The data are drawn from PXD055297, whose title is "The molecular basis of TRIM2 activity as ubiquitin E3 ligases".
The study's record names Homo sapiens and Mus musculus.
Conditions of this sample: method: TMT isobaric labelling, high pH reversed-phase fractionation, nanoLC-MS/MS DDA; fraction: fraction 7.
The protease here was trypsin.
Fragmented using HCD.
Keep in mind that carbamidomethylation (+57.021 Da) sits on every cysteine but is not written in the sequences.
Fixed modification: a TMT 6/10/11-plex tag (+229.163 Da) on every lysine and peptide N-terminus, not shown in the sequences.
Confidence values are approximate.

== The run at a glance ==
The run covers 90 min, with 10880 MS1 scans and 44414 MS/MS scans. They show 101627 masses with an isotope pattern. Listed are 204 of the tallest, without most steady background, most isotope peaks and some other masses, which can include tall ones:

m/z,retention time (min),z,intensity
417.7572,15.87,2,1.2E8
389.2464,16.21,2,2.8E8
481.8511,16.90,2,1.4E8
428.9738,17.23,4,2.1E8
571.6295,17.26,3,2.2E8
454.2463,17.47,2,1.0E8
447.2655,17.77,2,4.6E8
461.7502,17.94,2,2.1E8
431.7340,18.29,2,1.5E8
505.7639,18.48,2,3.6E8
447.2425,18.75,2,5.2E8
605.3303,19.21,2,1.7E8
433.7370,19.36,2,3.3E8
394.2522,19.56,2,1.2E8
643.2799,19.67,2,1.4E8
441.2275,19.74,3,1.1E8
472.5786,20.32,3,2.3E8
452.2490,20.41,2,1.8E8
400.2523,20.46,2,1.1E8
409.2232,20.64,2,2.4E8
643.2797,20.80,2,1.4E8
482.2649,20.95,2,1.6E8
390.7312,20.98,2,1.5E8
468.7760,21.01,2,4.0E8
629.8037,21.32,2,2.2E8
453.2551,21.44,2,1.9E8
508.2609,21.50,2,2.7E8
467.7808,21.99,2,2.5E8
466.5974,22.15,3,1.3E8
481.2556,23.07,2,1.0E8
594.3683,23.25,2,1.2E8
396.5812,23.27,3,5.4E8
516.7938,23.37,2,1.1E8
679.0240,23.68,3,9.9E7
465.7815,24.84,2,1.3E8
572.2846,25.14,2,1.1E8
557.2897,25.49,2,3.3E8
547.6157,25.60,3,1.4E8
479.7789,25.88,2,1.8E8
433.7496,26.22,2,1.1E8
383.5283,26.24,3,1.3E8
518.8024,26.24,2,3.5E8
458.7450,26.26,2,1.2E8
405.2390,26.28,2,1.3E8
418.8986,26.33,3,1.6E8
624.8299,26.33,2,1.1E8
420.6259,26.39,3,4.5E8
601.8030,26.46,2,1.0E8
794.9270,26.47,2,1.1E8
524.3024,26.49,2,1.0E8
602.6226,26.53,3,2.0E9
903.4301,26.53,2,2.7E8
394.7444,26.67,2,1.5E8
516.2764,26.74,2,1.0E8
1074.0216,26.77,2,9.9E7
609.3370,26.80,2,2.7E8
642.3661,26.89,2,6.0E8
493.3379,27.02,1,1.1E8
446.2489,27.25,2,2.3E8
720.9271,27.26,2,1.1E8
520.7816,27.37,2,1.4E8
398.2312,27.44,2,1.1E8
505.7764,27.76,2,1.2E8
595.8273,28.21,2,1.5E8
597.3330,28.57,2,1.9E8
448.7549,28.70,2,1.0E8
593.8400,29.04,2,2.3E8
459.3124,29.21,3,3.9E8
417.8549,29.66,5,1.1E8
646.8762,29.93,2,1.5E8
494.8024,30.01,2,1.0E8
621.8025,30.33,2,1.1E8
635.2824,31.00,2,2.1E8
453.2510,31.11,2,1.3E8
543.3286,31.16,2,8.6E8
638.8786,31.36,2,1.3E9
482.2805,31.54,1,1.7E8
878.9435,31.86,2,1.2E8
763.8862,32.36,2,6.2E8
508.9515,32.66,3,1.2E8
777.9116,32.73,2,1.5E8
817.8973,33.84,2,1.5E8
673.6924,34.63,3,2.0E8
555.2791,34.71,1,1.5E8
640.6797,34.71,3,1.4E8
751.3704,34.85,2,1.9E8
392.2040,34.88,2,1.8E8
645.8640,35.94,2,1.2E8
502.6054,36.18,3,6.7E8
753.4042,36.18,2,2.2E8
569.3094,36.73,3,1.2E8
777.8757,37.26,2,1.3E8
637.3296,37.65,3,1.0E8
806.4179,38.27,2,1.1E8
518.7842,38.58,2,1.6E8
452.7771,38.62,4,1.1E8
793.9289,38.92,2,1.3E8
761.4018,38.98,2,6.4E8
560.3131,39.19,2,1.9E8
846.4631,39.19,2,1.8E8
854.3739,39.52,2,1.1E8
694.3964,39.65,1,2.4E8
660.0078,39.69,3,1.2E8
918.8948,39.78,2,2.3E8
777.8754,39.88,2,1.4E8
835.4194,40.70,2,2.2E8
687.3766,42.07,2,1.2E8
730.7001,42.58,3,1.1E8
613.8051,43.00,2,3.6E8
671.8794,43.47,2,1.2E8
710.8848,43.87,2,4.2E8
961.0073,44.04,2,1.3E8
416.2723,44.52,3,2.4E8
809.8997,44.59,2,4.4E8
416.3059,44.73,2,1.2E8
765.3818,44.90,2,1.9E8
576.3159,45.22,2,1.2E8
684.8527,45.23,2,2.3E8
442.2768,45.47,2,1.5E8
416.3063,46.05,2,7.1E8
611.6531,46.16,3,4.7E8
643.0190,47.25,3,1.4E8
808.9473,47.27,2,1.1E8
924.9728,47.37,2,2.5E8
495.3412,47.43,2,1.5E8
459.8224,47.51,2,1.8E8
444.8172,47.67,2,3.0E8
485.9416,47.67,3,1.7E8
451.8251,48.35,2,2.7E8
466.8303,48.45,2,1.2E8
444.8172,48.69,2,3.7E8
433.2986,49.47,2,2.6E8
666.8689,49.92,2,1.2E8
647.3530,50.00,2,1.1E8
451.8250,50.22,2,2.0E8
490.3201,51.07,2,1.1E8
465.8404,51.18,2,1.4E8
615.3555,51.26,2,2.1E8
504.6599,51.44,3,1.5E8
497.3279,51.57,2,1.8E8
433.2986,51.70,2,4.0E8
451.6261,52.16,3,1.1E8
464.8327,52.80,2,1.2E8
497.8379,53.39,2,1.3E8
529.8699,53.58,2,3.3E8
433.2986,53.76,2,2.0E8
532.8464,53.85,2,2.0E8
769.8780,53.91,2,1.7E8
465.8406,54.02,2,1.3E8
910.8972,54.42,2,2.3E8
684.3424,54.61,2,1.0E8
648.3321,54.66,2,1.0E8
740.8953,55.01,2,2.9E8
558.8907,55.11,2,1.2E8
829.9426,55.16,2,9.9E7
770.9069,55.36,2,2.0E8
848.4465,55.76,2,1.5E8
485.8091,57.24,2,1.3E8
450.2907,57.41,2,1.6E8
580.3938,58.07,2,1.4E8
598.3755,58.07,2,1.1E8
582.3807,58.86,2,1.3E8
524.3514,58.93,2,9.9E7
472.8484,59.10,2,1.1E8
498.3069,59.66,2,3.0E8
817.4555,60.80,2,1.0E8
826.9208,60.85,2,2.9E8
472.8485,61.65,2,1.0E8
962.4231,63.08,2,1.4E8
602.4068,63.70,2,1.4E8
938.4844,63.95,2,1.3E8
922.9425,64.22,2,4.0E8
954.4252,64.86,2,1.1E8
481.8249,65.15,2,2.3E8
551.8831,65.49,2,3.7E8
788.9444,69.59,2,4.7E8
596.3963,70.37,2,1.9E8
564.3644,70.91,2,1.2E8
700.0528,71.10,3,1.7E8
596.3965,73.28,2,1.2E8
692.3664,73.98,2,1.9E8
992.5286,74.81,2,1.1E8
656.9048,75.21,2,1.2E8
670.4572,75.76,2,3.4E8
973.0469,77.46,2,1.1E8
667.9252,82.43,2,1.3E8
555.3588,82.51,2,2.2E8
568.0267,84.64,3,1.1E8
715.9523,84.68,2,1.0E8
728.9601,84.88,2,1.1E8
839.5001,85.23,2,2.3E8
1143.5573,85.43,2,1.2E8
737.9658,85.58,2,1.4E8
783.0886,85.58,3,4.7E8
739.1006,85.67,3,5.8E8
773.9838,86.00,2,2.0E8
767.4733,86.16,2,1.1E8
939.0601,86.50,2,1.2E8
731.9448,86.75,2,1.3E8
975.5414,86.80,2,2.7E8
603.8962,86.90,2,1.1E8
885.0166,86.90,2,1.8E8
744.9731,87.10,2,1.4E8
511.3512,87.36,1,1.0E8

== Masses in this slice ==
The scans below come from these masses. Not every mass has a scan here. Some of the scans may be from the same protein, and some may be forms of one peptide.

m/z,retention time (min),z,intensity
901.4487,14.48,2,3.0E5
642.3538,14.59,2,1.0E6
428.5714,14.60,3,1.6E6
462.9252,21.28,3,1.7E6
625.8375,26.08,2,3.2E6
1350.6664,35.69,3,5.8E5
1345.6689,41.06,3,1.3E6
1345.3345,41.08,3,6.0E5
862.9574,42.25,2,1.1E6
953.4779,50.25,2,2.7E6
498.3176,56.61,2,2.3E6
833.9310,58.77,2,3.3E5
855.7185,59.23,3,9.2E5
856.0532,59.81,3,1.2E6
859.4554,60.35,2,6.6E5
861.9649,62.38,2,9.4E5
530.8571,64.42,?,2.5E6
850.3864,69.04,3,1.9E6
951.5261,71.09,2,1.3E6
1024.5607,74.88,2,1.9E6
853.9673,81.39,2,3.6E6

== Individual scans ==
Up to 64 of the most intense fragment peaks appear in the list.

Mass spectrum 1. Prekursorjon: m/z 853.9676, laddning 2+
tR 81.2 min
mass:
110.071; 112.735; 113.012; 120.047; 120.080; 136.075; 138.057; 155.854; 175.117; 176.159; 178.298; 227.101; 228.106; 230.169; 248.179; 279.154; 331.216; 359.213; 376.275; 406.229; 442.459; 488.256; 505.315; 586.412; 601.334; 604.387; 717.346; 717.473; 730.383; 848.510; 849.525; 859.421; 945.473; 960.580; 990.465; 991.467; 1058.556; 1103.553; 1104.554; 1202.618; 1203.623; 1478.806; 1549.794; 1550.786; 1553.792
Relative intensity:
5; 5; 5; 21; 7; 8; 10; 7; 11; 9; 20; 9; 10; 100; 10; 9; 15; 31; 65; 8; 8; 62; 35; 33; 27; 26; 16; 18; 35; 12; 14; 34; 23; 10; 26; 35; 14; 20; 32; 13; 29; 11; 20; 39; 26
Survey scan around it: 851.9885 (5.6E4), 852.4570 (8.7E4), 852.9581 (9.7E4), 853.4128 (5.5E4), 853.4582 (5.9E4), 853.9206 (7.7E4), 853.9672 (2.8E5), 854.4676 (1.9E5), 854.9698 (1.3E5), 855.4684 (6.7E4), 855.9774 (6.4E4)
Peaks accounted for: 376.275 = y1, 505.315 = y2, 604.387 = y3, 717.473 = y4, 848.510 = y5, 359.213 = b1, 488.256 = b2, 601.334 = b3, 730.383 = b4, 859.421 = b5, 990.465 = b6, 1103.553 = b7, 1202.618 = b8, 331.216 = a1, 230.169 = cleaved tag
What it could be:
1. EELEEMLVEK (confidence 99%)

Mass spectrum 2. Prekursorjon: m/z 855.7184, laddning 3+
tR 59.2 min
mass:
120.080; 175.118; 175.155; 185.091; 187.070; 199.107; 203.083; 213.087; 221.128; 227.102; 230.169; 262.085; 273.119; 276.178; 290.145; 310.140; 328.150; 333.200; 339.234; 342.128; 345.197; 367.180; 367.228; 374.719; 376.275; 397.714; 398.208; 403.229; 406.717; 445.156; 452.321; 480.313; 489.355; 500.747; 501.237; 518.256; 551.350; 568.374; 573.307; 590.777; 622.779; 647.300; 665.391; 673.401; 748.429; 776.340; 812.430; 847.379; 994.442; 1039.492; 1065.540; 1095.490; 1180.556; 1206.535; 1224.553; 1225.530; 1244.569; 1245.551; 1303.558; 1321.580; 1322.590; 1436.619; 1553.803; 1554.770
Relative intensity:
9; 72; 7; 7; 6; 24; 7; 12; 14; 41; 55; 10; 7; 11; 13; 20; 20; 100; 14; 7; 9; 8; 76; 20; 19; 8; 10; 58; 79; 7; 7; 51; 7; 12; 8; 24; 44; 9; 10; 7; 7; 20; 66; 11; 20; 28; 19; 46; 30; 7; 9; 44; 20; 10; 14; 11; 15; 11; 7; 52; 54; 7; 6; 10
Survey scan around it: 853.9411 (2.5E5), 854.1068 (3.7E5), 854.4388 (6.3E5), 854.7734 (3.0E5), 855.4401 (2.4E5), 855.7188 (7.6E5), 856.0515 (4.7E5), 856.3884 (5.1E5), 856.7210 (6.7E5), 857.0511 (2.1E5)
Peaks accounted for: 175.118 = y1, 290.145 = y2, 403.229 = y3, 518.256 = y4, 647.300 = y5, 776.340 = y6, 847.379 = y7, 994.442 = y8, 1095.490 = y9, 1321.580 = y11, 1436.619 = y12, 367.228 = b1, 480.313 = b2, 551.350 = b3, 276.178 = b3^2+, 665.391 = b4, 333.200 = b4^2+, 812.430 = b5, 406.717 = b5^2+, 500.747 = b7^2+, 1244.569 = b9, 622.779 = b9^2+, 273.119 = y2-17, 1206.535 = y10-18, 748.429 = b5-64, 397.714 = b5-18^2+, 398.208 = b5-17^2+, 1065.540 = b8-64, 1180.556 = b9-64, 339.234 = a1, 452.321 = a2, 185.091 = internal-DP-28, 187.070 = internal-GE, 199.107 = internal-PE-28, 213.087 = internal-DP, 227.102 = internal-PE, 262.085 = internal-NM(ox), 310.140 = internal-PET-18, 328.150 = internal-PET, 342.128 = internal-EDP, 445.156 = internal-AEED, 120.080 = F immonium, 230.169 = cleaved tag, 1322.590 = y11 M+1
What it could be:
1. HLANM(ox)MGEDPETFAEEDIDR (confidence 99%)

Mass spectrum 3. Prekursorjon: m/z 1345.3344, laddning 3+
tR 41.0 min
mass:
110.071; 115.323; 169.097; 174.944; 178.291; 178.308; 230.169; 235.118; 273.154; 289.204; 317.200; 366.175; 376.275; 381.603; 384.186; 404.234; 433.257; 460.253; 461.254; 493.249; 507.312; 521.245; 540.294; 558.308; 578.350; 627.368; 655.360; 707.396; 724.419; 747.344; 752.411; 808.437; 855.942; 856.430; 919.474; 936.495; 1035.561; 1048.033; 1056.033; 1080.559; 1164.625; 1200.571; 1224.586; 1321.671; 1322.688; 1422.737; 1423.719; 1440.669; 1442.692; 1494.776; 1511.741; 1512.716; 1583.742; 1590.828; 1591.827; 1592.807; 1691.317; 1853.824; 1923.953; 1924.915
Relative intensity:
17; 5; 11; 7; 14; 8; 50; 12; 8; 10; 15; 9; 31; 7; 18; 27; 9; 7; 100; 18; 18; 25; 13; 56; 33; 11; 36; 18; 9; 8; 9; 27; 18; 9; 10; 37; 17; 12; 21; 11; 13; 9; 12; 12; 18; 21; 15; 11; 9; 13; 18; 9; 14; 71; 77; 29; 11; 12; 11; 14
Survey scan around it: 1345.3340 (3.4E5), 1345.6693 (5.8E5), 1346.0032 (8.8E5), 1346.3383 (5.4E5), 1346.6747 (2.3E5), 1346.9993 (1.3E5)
Peaks accounted for: 376.275 = y1, 507.312 = y2, 578.350 = y3, 707.396 = y4, 808.437 = y5, 1035.561 = y7, 1422.737 = y12, 1590.828 = y14, 1056.033 = y19^2+, 317.200 = b1, 404.234 = b2, 461.254 = b3, 558.308 = b4, 655.360 = b5, 752.411 = b6, 936.495 = b8, 1080.559 = b10, 1224.586 = b12, 1440.669 = b14, 1511.741 = b15, 1923.953 = b21, 919.474 = y6-17, 855.942 = y15-17^2+, 1512.716 = y31-17^2+, 540.294 = b4-18, 289.204 = a1, 433.257 = a3, 627.368 = a5, 724.419 = a6, 169.097 = internal-AP, 235.118 = internal-HP, 384.186 = internal-PASQ, 521.245 = internal-PASQH, 110.071 = H immonium, 230.169 = cleaved tag, 1591.827 = y14 M+1
What it could be:
1. SSGPPPPSGSSGSEAAAGAAAPASQHPATGTGAVQTEAMK (confidence 99%)

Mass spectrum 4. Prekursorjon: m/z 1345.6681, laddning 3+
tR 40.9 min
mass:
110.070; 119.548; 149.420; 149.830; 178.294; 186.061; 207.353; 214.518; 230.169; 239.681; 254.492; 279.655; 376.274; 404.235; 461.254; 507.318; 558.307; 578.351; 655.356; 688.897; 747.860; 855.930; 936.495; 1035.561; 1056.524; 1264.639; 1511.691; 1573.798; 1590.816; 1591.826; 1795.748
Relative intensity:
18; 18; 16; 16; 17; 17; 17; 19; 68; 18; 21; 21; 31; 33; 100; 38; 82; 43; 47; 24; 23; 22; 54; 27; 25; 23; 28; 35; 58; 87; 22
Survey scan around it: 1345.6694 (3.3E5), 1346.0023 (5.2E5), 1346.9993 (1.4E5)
Peaks accounted for: 376.274 = y1, 507.318 = y2, 578.351 = y3, 1035.561 = y7, 1590.816 = y14, 404.235 = b2, 461.254 = b3, 558.307 = b4, 655.356 = b5, 936.495 = b8, 1511.691 = b15, 1573.798 = y14-17, 855.930 = y15-17^2+, 110.070 = H immonium, 230.169 = cleaved tag, 1591.826 = y14 M+1
What it could be:
1. SSGPPPPSGSSGSEAAAGAAAPASQHPATGTGAVQTEAMK isolated at M+1 (confidence 85%)

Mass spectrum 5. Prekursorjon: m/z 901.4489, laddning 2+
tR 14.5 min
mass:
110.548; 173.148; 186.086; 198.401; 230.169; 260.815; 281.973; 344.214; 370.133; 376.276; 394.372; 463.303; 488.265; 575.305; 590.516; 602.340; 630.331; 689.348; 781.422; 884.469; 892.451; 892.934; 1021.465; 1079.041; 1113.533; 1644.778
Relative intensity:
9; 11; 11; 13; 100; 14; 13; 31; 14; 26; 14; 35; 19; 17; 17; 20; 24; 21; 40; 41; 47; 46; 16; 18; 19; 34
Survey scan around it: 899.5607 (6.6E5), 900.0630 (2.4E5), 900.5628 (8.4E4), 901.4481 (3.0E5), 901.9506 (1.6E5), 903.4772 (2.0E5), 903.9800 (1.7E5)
Peaks accounted for: 376.276 = y1, 463.303 = y2, 781.422 = y6, 344.214 = b1, 488.265 = b3, 575.305 = b4, 689.348 = b5, 1021.465 = b9, 892.451 = precursor-18^2+, 892.934 = precursor-17^2+, 230.169 = cleaved tag
What it could be:
1. NSGSNSSSASSGSSK (confidence 99%)

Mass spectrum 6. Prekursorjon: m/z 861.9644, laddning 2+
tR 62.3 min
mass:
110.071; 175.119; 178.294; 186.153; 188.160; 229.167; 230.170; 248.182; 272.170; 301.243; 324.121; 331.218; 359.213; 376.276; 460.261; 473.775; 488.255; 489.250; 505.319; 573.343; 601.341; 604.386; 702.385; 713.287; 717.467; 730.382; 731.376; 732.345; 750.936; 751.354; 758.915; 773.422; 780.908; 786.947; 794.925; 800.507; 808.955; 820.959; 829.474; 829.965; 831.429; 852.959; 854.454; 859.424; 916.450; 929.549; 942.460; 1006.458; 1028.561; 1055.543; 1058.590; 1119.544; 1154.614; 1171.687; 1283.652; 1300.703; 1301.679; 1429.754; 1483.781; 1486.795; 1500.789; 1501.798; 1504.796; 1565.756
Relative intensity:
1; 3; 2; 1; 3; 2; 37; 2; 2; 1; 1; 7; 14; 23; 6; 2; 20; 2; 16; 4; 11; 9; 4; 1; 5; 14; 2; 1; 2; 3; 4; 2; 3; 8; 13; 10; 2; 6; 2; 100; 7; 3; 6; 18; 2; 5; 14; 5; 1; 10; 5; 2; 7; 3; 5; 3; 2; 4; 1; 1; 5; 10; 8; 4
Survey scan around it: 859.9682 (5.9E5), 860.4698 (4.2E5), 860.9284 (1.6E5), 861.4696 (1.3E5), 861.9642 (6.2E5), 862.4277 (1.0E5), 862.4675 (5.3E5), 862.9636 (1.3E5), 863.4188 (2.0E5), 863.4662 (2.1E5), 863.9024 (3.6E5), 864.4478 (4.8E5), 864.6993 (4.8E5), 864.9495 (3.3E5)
Compared with scan 1, this peptide measures about 15.99 Da heavier. Recurring here: that scan's b2, b3, b4, b5, y1, y2, y3 and y4. Moved by the same mass: scan 1's b6 to 1006.458, b7 to 1119.544.
Peaks accounted for: 376.276 = y1, 505.319 = y2, 604.386 = y3, 717.467 = y4, 359.213 = b1, 488.255 = b2, 601.341 = b3, 730.382 = b4, 859.424 = b5, 1006.458 = b6, 1119.544 = b7, 800.507 = y5-64, 929.549 = y6-64, 1058.590 = y7-64, 942.460 = b6-64, 1055.543 = b7-64, 1154.614 = b8-64, 1283.652 = b9-64, 331.218 = a1, 460.261 = a2, 573.343 = a3, 702.385 = a4, 831.429 = a5, 829.965 = precursor-64^2+, 852.959 = precursor-18^2+, 230.170 = cleaved tag
What it could be:
1. EELEEM(ox)LVEK (confidence 99%)

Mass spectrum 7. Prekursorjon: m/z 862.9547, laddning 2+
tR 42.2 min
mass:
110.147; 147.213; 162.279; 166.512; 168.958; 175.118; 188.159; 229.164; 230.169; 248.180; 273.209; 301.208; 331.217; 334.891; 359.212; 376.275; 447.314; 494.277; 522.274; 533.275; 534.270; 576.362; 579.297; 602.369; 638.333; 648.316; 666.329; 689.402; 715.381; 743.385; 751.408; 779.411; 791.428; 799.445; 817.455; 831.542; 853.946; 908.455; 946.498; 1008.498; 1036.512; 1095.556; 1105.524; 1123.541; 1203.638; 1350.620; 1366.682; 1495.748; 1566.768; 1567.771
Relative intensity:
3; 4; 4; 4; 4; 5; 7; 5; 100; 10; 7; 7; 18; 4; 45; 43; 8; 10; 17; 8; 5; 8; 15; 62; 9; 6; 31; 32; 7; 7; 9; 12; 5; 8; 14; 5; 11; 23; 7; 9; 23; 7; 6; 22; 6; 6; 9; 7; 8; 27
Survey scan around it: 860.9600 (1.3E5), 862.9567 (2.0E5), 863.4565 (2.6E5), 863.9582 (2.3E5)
Peaks accounted for: 376.275 = y1, 602.369 = y3, 689.402 = y4, 817.455 = y5, 946.498 = y6, 1203.638 = y9, 359.212 = b1, 522.274 = b2, 579.297 = b3, 666.329 = b4, 779.411 = b5, 908.455 = b6, 1036.512 = b7, 1123.541 = b8, 799.445 = y5-18, 648.316 = b4-18, 1105.524 = b8-18, 331.217 = a1, 494.277 = a2, 638.333 = a4, 853.946 = precursor-18^2+, 230.169 = cleaved tag
What it could be:
1. EYGSLEQSPEK (confidence 99%)

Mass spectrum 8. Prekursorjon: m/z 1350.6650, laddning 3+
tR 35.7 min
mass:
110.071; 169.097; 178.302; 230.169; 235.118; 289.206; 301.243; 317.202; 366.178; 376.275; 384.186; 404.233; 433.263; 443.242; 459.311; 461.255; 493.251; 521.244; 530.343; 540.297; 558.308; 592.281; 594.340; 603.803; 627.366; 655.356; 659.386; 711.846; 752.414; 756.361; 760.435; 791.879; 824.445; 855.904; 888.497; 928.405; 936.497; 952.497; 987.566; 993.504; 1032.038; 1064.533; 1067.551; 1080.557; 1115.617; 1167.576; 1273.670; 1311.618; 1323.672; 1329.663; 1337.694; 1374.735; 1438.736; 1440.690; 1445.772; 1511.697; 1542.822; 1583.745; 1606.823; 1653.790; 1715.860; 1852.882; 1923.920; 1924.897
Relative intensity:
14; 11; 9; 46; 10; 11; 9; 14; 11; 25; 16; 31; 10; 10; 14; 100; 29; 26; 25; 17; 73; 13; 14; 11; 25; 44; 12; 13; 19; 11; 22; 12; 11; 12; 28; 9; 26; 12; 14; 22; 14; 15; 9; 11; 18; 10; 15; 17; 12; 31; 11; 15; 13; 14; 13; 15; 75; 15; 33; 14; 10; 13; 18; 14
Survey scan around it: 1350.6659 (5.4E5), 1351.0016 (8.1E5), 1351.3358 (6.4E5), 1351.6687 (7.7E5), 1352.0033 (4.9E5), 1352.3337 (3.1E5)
Compared with scan 3, the neutral mass is about 15.99 Da heavier. Shared peaks include that scan's b4, b5, b6, b8, b10, b14, b21 and y1. Shifted by that mass: scan 3's y3 to 594.340, y5 to 824.445, y12 to 1438.736, y14 to 1606.823.
Peaks accounted for: 376.275 = y1, 594.340 = y3, 824.445 = y5, 952.497 = y6, 1337.694 = y11, 1438.736 = y12, 1606.823 = y14, 317.202 = b1, 404.233 = b2, 461.255 = b3, 558.308 = b4, 655.356 = b5, 752.414 = b6, 936.497 = b8, 1080.557 = b10, 1167.576 = b11, 1311.618 = b13, 1440.690 = b14, 1511.697 = b15, 1653.790 = b17, 1852.882 = b20, 1923.920 = b21, 459.311 = y2-64, 760.435 = y5-64, 888.497 = y6-64, 987.566 = y7-64, 1115.617 = y9-64, 1374.735 = y12-64, 1445.772 = y13-64, 1542.822 = y14-64, 443.242 = b3-18, 540.297 = b4-18, 289.206 = a1, 433.263 = a3, 627.366 = a5, 169.097 = internal-AP, 235.118 = internal-HP, 384.186 = internal-PASQ, 521.244 = internal-PASQH, 110.071 = H immonium, 230.169 = cleaved tag
What it could be:
1. SSGPPPPSGSSGSEAAAGAAAPASQHPATGTGAVQTEAM(ox)K (confidence 99%)

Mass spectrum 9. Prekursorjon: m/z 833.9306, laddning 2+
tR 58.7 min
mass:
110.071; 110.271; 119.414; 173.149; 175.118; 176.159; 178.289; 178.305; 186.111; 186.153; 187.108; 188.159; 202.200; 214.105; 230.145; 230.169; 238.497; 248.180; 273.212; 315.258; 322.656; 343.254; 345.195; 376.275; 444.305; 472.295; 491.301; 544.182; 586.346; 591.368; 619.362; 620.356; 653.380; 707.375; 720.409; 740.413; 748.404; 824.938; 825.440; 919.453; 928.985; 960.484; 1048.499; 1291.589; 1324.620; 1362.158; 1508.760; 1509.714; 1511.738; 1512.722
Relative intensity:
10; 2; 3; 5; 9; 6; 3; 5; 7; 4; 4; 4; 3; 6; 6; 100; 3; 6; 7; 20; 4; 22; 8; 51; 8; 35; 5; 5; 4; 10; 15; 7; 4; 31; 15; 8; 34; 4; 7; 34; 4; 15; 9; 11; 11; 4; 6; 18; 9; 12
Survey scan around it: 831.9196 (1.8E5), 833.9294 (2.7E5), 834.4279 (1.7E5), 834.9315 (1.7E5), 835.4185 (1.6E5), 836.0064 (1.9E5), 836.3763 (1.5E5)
Peaks accounted for: 376.275 = y1, 491.301 = y2, 707.375 = y4, 919.453 = y6, 1048.499 = y7, 343.254 = b1, 472.295 = b2, 619.362 = b3, 748.404 = b4, 960.484 = b6, 1291.589 = b9, 315.258 = a1, 444.305 = a2, 591.368 = a3, 720.409 = a4, 230.169 = cleaved tag
What it could be:
1. LEFEPDSEDK (confidence 99%)

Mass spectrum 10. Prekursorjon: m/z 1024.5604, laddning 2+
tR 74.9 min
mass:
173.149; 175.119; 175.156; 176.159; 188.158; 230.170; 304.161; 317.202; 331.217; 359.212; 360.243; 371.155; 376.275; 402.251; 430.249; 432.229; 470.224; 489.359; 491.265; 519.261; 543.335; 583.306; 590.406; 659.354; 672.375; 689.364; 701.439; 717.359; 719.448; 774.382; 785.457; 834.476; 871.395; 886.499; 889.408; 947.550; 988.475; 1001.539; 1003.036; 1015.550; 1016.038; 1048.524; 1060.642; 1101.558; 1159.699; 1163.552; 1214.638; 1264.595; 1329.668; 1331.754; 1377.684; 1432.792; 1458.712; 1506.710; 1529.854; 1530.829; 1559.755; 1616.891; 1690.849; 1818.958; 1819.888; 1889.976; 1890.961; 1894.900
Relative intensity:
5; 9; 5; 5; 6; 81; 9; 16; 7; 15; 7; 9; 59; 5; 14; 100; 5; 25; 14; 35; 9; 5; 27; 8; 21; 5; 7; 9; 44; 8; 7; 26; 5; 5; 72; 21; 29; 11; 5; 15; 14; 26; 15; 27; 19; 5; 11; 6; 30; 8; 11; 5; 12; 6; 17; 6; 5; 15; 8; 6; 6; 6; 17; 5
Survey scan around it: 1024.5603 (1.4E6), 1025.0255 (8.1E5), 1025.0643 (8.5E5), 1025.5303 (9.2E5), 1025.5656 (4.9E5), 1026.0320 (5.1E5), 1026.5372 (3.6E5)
Peaks accounted for: 376.275 = y1, 489.359 = y2, 590.406 = y3, 719.448 = y4, 834.476 = y5, 947.550 = y6, 1060.642 = y7, 1159.699 = y8, 1331.754 = y10, 1432.792 = y11, 1529.854 = y12, 1616.891 = y13, 317.202 = b1, 432.229 = b2, 519.261 = b3, 717.359 = b5, 774.382 = b6, 889.408 = b7, 988.475 = b8, 1101.558 = b9, 1214.638 = b10, 1329.668 = b11, 1458.712 = b12, 1559.755 = b13, 701.439 = y4-18, 871.395 = b7-18, 491.265 = a3, 689.364 = a5, 1015.550 = precursor-18^2+, 1016.038 = precursor-17^2+, 371.155 = internal-PTGD, 470.224 = internal-PTGDV, 583.306 = internal-PTGDVL, 230.170 = cleaved tag
What it could be:
1. SDSPTGDVLLDETLK (confidence 99%)
Another precursor seems to contribute: EALELTDTGLLSGSEER, charge 2, m/z 1025.03; its peaks: 175.119 = y1, 304.161 = y2, 430.249 = b2, 543.335 = b3, 672.375 = b4, 785.457 = b5, 1048.524 = y10, 1163.552 = y11, 1264.595 = y12, 1377.684 = y13, 1690.849 = y16

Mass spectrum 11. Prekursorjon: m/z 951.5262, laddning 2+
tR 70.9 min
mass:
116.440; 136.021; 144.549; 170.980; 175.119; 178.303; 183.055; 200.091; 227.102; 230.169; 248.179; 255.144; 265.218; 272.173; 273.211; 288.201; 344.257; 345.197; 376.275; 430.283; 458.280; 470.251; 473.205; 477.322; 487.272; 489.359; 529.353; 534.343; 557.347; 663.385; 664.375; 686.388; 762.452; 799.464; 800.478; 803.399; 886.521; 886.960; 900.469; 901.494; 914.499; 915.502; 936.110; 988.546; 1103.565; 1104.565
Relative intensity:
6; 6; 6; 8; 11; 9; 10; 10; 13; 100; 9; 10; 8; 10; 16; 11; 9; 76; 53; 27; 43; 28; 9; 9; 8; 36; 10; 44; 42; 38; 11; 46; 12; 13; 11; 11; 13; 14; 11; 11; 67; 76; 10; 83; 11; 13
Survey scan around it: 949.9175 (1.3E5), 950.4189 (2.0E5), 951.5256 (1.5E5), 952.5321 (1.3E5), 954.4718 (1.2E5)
Peaks accounted for: 376.275 = y1, 477.322 = y2, 534.343 = y3, 663.385 = y4, 762.452 = y5, 988.546 = y7, 1103.565 = y8, 345.197 = b1, 458.280 = b2, 557.347 = b3, 686.388 = b4, 914.499 = b6, 430.283 = a2, 529.353 = a3, 227.102 = internal-PE, 230.169 = cleaved tag, 915.502 = b6 M+1, 1104.565 = y8 M+1
What it could be:
1. DLVELDPEVEGTK (confidence 99%)

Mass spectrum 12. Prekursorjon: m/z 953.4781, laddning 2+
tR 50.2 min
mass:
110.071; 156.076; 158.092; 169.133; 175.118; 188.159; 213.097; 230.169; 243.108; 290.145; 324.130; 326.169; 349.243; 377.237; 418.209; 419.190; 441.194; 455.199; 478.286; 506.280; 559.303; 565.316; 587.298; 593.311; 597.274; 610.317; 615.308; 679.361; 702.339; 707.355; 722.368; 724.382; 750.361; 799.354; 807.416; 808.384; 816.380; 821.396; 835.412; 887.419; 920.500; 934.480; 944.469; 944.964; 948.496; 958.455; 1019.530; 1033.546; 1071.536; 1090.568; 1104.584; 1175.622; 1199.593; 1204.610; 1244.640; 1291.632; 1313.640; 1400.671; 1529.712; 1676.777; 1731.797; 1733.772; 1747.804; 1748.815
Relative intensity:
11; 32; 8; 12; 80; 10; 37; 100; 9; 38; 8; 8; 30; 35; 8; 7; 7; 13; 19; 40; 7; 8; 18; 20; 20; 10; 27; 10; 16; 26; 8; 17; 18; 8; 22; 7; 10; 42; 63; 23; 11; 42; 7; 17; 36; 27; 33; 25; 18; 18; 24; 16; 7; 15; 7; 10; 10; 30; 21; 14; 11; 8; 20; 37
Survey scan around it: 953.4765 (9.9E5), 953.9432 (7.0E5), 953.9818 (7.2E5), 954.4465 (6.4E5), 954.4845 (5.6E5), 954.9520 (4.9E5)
Peaks accounted for: 175.118 = y1, 290.145 = y2, 419.190 = y3, 615.308 = y5, 702.339 = y6, 816.380 = y7, 887.419 = y8, 958.455 = y9, 1071.536 = y10, 1199.593 = y11, 1313.640 = y12, 1400.671 = y13, 1529.712 = y14, 377.237 = b1, 506.280 = b2, 593.311 = b3, 707.355 = b4, 835.412 = b5, 948.496 = b6, 1019.530 = b7, 1090.568 = b8, 1204.610 = b9, 1291.632 = b10, 158.092 = y1-17, 799.354 = y7-17, 349.243 = a1, 478.286 = a2, 565.316 = a3, 679.361 = a4, 807.416 = a5, 920.500 = a6, 944.469 = precursor-18^2+, 944.964 = precursor-17^2+, 243.108 = internal-NQ, 326.169 = internal-PVE, 441.194 = internal-PVED, 230.169 = cleaved tag
What it could be:
1. FESNQLAANSPVEDR (confidence 99%)

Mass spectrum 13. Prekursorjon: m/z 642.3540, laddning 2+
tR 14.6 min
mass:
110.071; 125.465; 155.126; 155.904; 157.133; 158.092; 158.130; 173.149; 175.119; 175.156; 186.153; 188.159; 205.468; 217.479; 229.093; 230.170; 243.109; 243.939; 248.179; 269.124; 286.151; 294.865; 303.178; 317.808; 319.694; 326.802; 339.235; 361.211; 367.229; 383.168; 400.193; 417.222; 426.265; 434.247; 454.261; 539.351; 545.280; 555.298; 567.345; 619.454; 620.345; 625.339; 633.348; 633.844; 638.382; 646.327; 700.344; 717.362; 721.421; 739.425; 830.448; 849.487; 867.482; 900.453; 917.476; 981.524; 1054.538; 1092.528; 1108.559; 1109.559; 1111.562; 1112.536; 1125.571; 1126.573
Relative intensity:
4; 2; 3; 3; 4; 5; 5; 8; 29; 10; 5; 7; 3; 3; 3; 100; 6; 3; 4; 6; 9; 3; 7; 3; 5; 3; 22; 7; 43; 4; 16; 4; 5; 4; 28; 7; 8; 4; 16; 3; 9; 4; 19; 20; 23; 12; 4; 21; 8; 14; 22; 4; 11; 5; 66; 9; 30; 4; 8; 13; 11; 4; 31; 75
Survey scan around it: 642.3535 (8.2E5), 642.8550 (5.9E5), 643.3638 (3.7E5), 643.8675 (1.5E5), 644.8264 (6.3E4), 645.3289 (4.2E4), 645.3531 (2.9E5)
Peaks accounted for: 175.119 = y1, 303.178 = y2, 417.222 = y3, 545.280 = y4, 646.327 = y5, 717.362 = y6, 830.448 = y7, 917.476 = y8, 367.229 = b1, 454.261 = b2, 567.345 = b3, 638.382 = b4, 319.694 = b4^2+, 739.425 = b5, 867.482 = b6, 434.247 = b6^2+, 981.524 = b7, 555.298 = b8^2+, 158.092 = y1-17, 286.151 = y2-17, 400.193 = y3-17, 700.344 = y6-17, 900.453 = y8-17, 721.421 = b5-18, 361.211 = b5-18^2+, 339.235 = a1, 426.265 = a2, 539.351 = a3, 633.348 = precursor-18^2+, 633.844 = precursor-17^2+, 243.109 = internal-QN, 110.071 = H immonium, 230.170 = cleaved tag
What it could be:
1. HSLATQNQR (confidence 99%)

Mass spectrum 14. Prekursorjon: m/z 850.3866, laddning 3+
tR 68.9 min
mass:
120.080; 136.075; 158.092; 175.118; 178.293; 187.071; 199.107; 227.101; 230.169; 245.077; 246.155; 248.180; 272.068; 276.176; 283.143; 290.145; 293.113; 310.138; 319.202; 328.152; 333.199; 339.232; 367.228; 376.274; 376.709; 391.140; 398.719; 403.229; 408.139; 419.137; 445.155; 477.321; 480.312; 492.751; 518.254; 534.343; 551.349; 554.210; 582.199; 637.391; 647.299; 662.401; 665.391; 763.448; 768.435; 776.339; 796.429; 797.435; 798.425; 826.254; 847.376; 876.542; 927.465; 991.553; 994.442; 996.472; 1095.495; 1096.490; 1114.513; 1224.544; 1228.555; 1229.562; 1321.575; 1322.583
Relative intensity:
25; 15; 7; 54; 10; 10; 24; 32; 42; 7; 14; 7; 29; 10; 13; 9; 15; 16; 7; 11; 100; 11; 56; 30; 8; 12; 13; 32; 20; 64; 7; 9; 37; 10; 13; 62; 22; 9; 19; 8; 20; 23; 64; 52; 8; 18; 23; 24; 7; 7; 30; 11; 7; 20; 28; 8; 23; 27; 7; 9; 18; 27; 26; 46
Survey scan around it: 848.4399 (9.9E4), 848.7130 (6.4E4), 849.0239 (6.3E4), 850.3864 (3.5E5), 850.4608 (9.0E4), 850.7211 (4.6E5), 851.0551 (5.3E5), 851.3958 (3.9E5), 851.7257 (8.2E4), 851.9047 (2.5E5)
Against scan 2, this peptide measures about 16.00 Da lighter. Shared peaks include scan 2's y3, y4, y5, y6, y7, y8, y9 and y11. Shifted by that mass, divided by the ion's charge: scan 2's b5 to 796.429, b5^2+ to 398.719, b7^2+ to 492.751, b9 to 1228.555.
Peaks accounted for: 175.118 = y1, 290.145 = y2, 403.229 = y3, 518.254 = y4, 647.299 = y5, 776.339 = y6, 847.376 = y7, 994.442 = y8, 1095.495 = y9, 1224.544 = y10, 1321.575 = y11, 367.228 = b1, 480.312 = b2, 551.349 = b3, 276.176 = b3^2+, 665.391 = b4, 333.199 = b4^2+, 796.429 = b5, 398.719 = b5^2+, 927.465 = b6, 492.751 = b7^2+, 1228.555 = b9, 158.092 = y1-17, 339.232 = a1, 768.435 = a5, 187.071 = internal-GE, 199.107 = internal-PE-28, 227.101 = internal-PE, 245.077 = internal-ED, 445.155 = internal-AEED, 120.080 = F immonium, 230.169 = cleaved tag, 797.435 = b5 M+1, 1096.490 = y9 M+1, 1229.562 = b9 M+1
What it could be:
1. HLANMMGEDPETFAEEDIDR (confidence 99%)

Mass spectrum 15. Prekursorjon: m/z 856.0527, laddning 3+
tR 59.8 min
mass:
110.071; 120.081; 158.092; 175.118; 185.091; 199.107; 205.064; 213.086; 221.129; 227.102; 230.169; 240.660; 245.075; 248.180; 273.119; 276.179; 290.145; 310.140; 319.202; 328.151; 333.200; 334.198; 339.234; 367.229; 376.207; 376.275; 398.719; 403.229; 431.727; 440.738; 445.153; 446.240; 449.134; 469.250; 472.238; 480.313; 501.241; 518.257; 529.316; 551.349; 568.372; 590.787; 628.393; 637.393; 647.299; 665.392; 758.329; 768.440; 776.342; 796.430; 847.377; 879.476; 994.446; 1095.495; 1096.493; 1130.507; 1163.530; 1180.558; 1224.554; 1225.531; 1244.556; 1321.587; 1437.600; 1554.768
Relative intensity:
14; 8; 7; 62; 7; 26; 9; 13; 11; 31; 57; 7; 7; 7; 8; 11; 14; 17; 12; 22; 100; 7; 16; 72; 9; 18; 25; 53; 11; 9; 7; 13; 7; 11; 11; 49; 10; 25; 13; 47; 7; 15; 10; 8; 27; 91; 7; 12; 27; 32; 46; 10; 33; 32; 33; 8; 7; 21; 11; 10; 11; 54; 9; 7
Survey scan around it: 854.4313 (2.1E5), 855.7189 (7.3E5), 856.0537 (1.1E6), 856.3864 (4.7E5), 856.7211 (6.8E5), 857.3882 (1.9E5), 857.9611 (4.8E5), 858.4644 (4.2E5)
Peaks accounted for: 175.118 = y1, 290.145 = y2, 403.229 = y3, 518.257 = y4, 647.299 = y5, 776.342 = y6, 847.377 = y7, 994.446 = y8, 1095.495 = y9, 1321.587 = y11, 367.229 = b1, 480.313 = b2, 240.660 = b2^2+, 551.349 = b3, 276.179 = b3^2+, 665.392 = b4, 333.200 = b4^2+, 796.430 = b5, 398.719 = b5^2+, 472.238 = b6^2+, 1244.556 = b9, 158.092 = y1-17, 273.119 = y2-17, 758.329 = y6-18, 1180.558 = b9-64, 339.234 = a1, 637.393 = a4, 768.440 = a5, 185.091 = internal-DP-28, 199.107 = internal-PE-28, 205.064 = internal-M(ox)G, 213.086 = internal-DP, 227.102 = internal-PE, 245.075 = internal-ED, 310.140 = internal-PET-18, 328.151 = internal-PET, 445.153 = internal-AEED, 449.134 = internal-M(ox)GED, 110.071 = H immonium, 120.081 = F immonium, 230.169 = cleaved tag, 1096.493 = y9 M+1
What it could be:
1. HLANMM(ox)GEDPETFAEEDIDR isolated at M+1 (confidence 99%)

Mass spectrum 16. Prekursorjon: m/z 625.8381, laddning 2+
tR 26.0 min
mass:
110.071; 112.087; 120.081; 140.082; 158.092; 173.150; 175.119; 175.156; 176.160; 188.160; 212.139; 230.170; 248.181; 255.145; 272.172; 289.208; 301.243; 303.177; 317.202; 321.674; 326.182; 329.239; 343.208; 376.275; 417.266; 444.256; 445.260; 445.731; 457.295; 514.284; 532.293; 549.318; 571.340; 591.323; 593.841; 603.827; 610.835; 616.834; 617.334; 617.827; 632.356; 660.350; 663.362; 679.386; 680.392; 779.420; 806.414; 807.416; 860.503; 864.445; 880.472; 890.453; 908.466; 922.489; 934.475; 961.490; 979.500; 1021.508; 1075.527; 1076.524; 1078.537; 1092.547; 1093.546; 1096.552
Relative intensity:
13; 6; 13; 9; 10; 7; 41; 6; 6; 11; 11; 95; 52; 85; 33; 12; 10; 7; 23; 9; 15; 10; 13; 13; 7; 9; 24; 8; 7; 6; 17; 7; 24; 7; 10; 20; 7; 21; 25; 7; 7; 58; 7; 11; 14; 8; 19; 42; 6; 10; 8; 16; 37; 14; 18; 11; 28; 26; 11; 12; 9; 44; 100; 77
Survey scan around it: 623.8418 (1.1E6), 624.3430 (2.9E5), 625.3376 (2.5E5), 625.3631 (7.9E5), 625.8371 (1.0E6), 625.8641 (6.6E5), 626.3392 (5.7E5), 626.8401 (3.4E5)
Peaks accounted for: 175.119 = y1, 272.172 = y2, 343.208 = y3, 444.256 = y4, 591.323 = y5, 806.414 = y7, 934.475 = y8, 317.202 = b1, 445.260 = b2, 532.293 = b3, 660.350 = b4, 807.416 = b5, 908.466 = b6, 979.500 = b7, 158.092 = y1-17, 255.145 = y2-17, 326.182 = y3-17, 514.284 = b3-18, 890.453 = b6-18, 961.490 = b7-18, 289.208 = a1, 417.266 = a2, 632.356 = a4, 779.420 = a5, 880.472 = a6, 616.834 = precursor-18^2+, 112.087 = R-17 immonium, 120.081 = F immonium, 230.170 = cleaved tag, 617.334 = precursor-18^2+ M+1
What it could be:
1. SQSQFTAPR (confidence 99%)

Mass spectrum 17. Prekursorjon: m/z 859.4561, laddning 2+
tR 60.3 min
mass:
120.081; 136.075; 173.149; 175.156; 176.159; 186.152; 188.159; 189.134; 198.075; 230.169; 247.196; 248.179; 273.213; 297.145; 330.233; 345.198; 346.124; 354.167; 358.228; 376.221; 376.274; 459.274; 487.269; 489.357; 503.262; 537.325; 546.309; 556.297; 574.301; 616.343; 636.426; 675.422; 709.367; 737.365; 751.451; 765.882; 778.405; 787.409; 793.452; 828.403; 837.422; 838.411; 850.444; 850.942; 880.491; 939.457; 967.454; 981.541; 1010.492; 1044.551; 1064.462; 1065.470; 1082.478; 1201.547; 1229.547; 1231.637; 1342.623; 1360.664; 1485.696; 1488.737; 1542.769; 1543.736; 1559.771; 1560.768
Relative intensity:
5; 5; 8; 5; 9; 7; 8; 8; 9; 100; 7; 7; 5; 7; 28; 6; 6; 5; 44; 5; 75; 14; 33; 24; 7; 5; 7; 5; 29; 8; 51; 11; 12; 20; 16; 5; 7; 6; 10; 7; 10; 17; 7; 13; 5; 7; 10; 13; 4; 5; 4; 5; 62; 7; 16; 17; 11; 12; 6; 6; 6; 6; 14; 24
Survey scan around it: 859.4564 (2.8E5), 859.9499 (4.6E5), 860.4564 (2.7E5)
Peaks accounted for: 376.274 = y1, 489.357 = y2, 636.426 = y3, 751.451 = y4, 880.491 = y5, 981.541 = y6, 1231.637 = y8, 358.228 = b1, 487.269 = b2, 574.301 = b3, 737.365 = b4, 838.411 = b5, 967.454 = b6, 1082.478 = b7, 1229.547 = b8, 1342.623 = b9, 1064.462 = b7-18, 330.233 = a1, 459.274 = a2, 546.309 = a3, 709.367 = a4, 939.457 = a6, 1201.547 = a8, 850.444 = precursor-18^2+, 850.942 = precursor-17^2+, 346.124 = internal-TED, 120.081 = F immonium, 136.075 = Y immonium, 230.169 = cleaved tag, 1065.470 = b7-18 M+1
What it could be:
1. QESYTEDFIK (confidence 99%)

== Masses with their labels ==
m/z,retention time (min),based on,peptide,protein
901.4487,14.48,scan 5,NSGSNSSSASSGSSK,Rnf10
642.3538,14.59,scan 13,HSLATQNQR,Ints14
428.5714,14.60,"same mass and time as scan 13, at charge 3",HSLATQNQR,Ints14
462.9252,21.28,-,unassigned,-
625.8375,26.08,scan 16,SQSQFTAPR,Caprin1
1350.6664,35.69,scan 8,SSGPPPPSGSSGSEAAAGAAAPASQHPATGTGAVQTEAM(ox)K,Caprin1
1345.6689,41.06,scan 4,SSGPPPPSGSSGSEAAAGAAAPASQHPATGTGAVQTEAMK isolated at M+1,Caprin1
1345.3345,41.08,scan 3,SSGPPPPSGSSGSEAAAGAAAPASQHPATGTGAVQTEAMK,Caprin1
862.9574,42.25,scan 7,EYGSLEQSPEK,Rnf10
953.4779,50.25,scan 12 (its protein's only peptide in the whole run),FESNQLAANSPVEDR,Pdp2 (rests on one peptide)
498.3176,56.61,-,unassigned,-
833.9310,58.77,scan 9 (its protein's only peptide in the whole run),LEFEPDSEDK,Znf608 (rests on one peptide)
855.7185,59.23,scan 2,HLANM(ox)MGEDPETFAEEDIDR,Mrps9
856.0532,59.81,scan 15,HLANMM(ox)GEDPETFAEEDIDR isolated at M+1,Mrps9
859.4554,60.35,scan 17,QESYTEDFIK,Mrps9
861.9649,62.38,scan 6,EELEEM(ox)LVEK,Mrps9
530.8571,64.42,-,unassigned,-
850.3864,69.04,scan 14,HLANMMGEDPETFAEEDIDR,Mrps9
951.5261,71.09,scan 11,DLVELDPEVEGTK,Golph3l
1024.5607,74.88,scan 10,SDSPTGDVLLDETLK,Golph3l
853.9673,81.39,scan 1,EELEEMLVEK,Mrps9

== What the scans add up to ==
- Scans 1, 2, 6, 14, 15 and 17: 3 peptides of Small ribosomal subunit protein uS9m (Mrps9, Q9D7N3). These scans cover residues 66-75, 87-106 and 197-206 of its 390 residues.
- Scans 3, 4, 8 and 16: 2 peptides of Caprin-1 (Caprin1, Q60865). These scans cover residues 14-53 and 650-658 of its 707 residues.
- Scans 5 and 7: 2 peptides of E3 ubiquitin-protein ligase RNF10 (Rnf10, Q3UIW5). These scans cover residues 18-32 and 523-533 of its 804 residues.
- Scans 10 and 11: 2 peptides of Golgi phosphoprotein 3-like (Golph3l, Q8R088). These scans cover residues 110-124 and 256-268 of its 285 residues.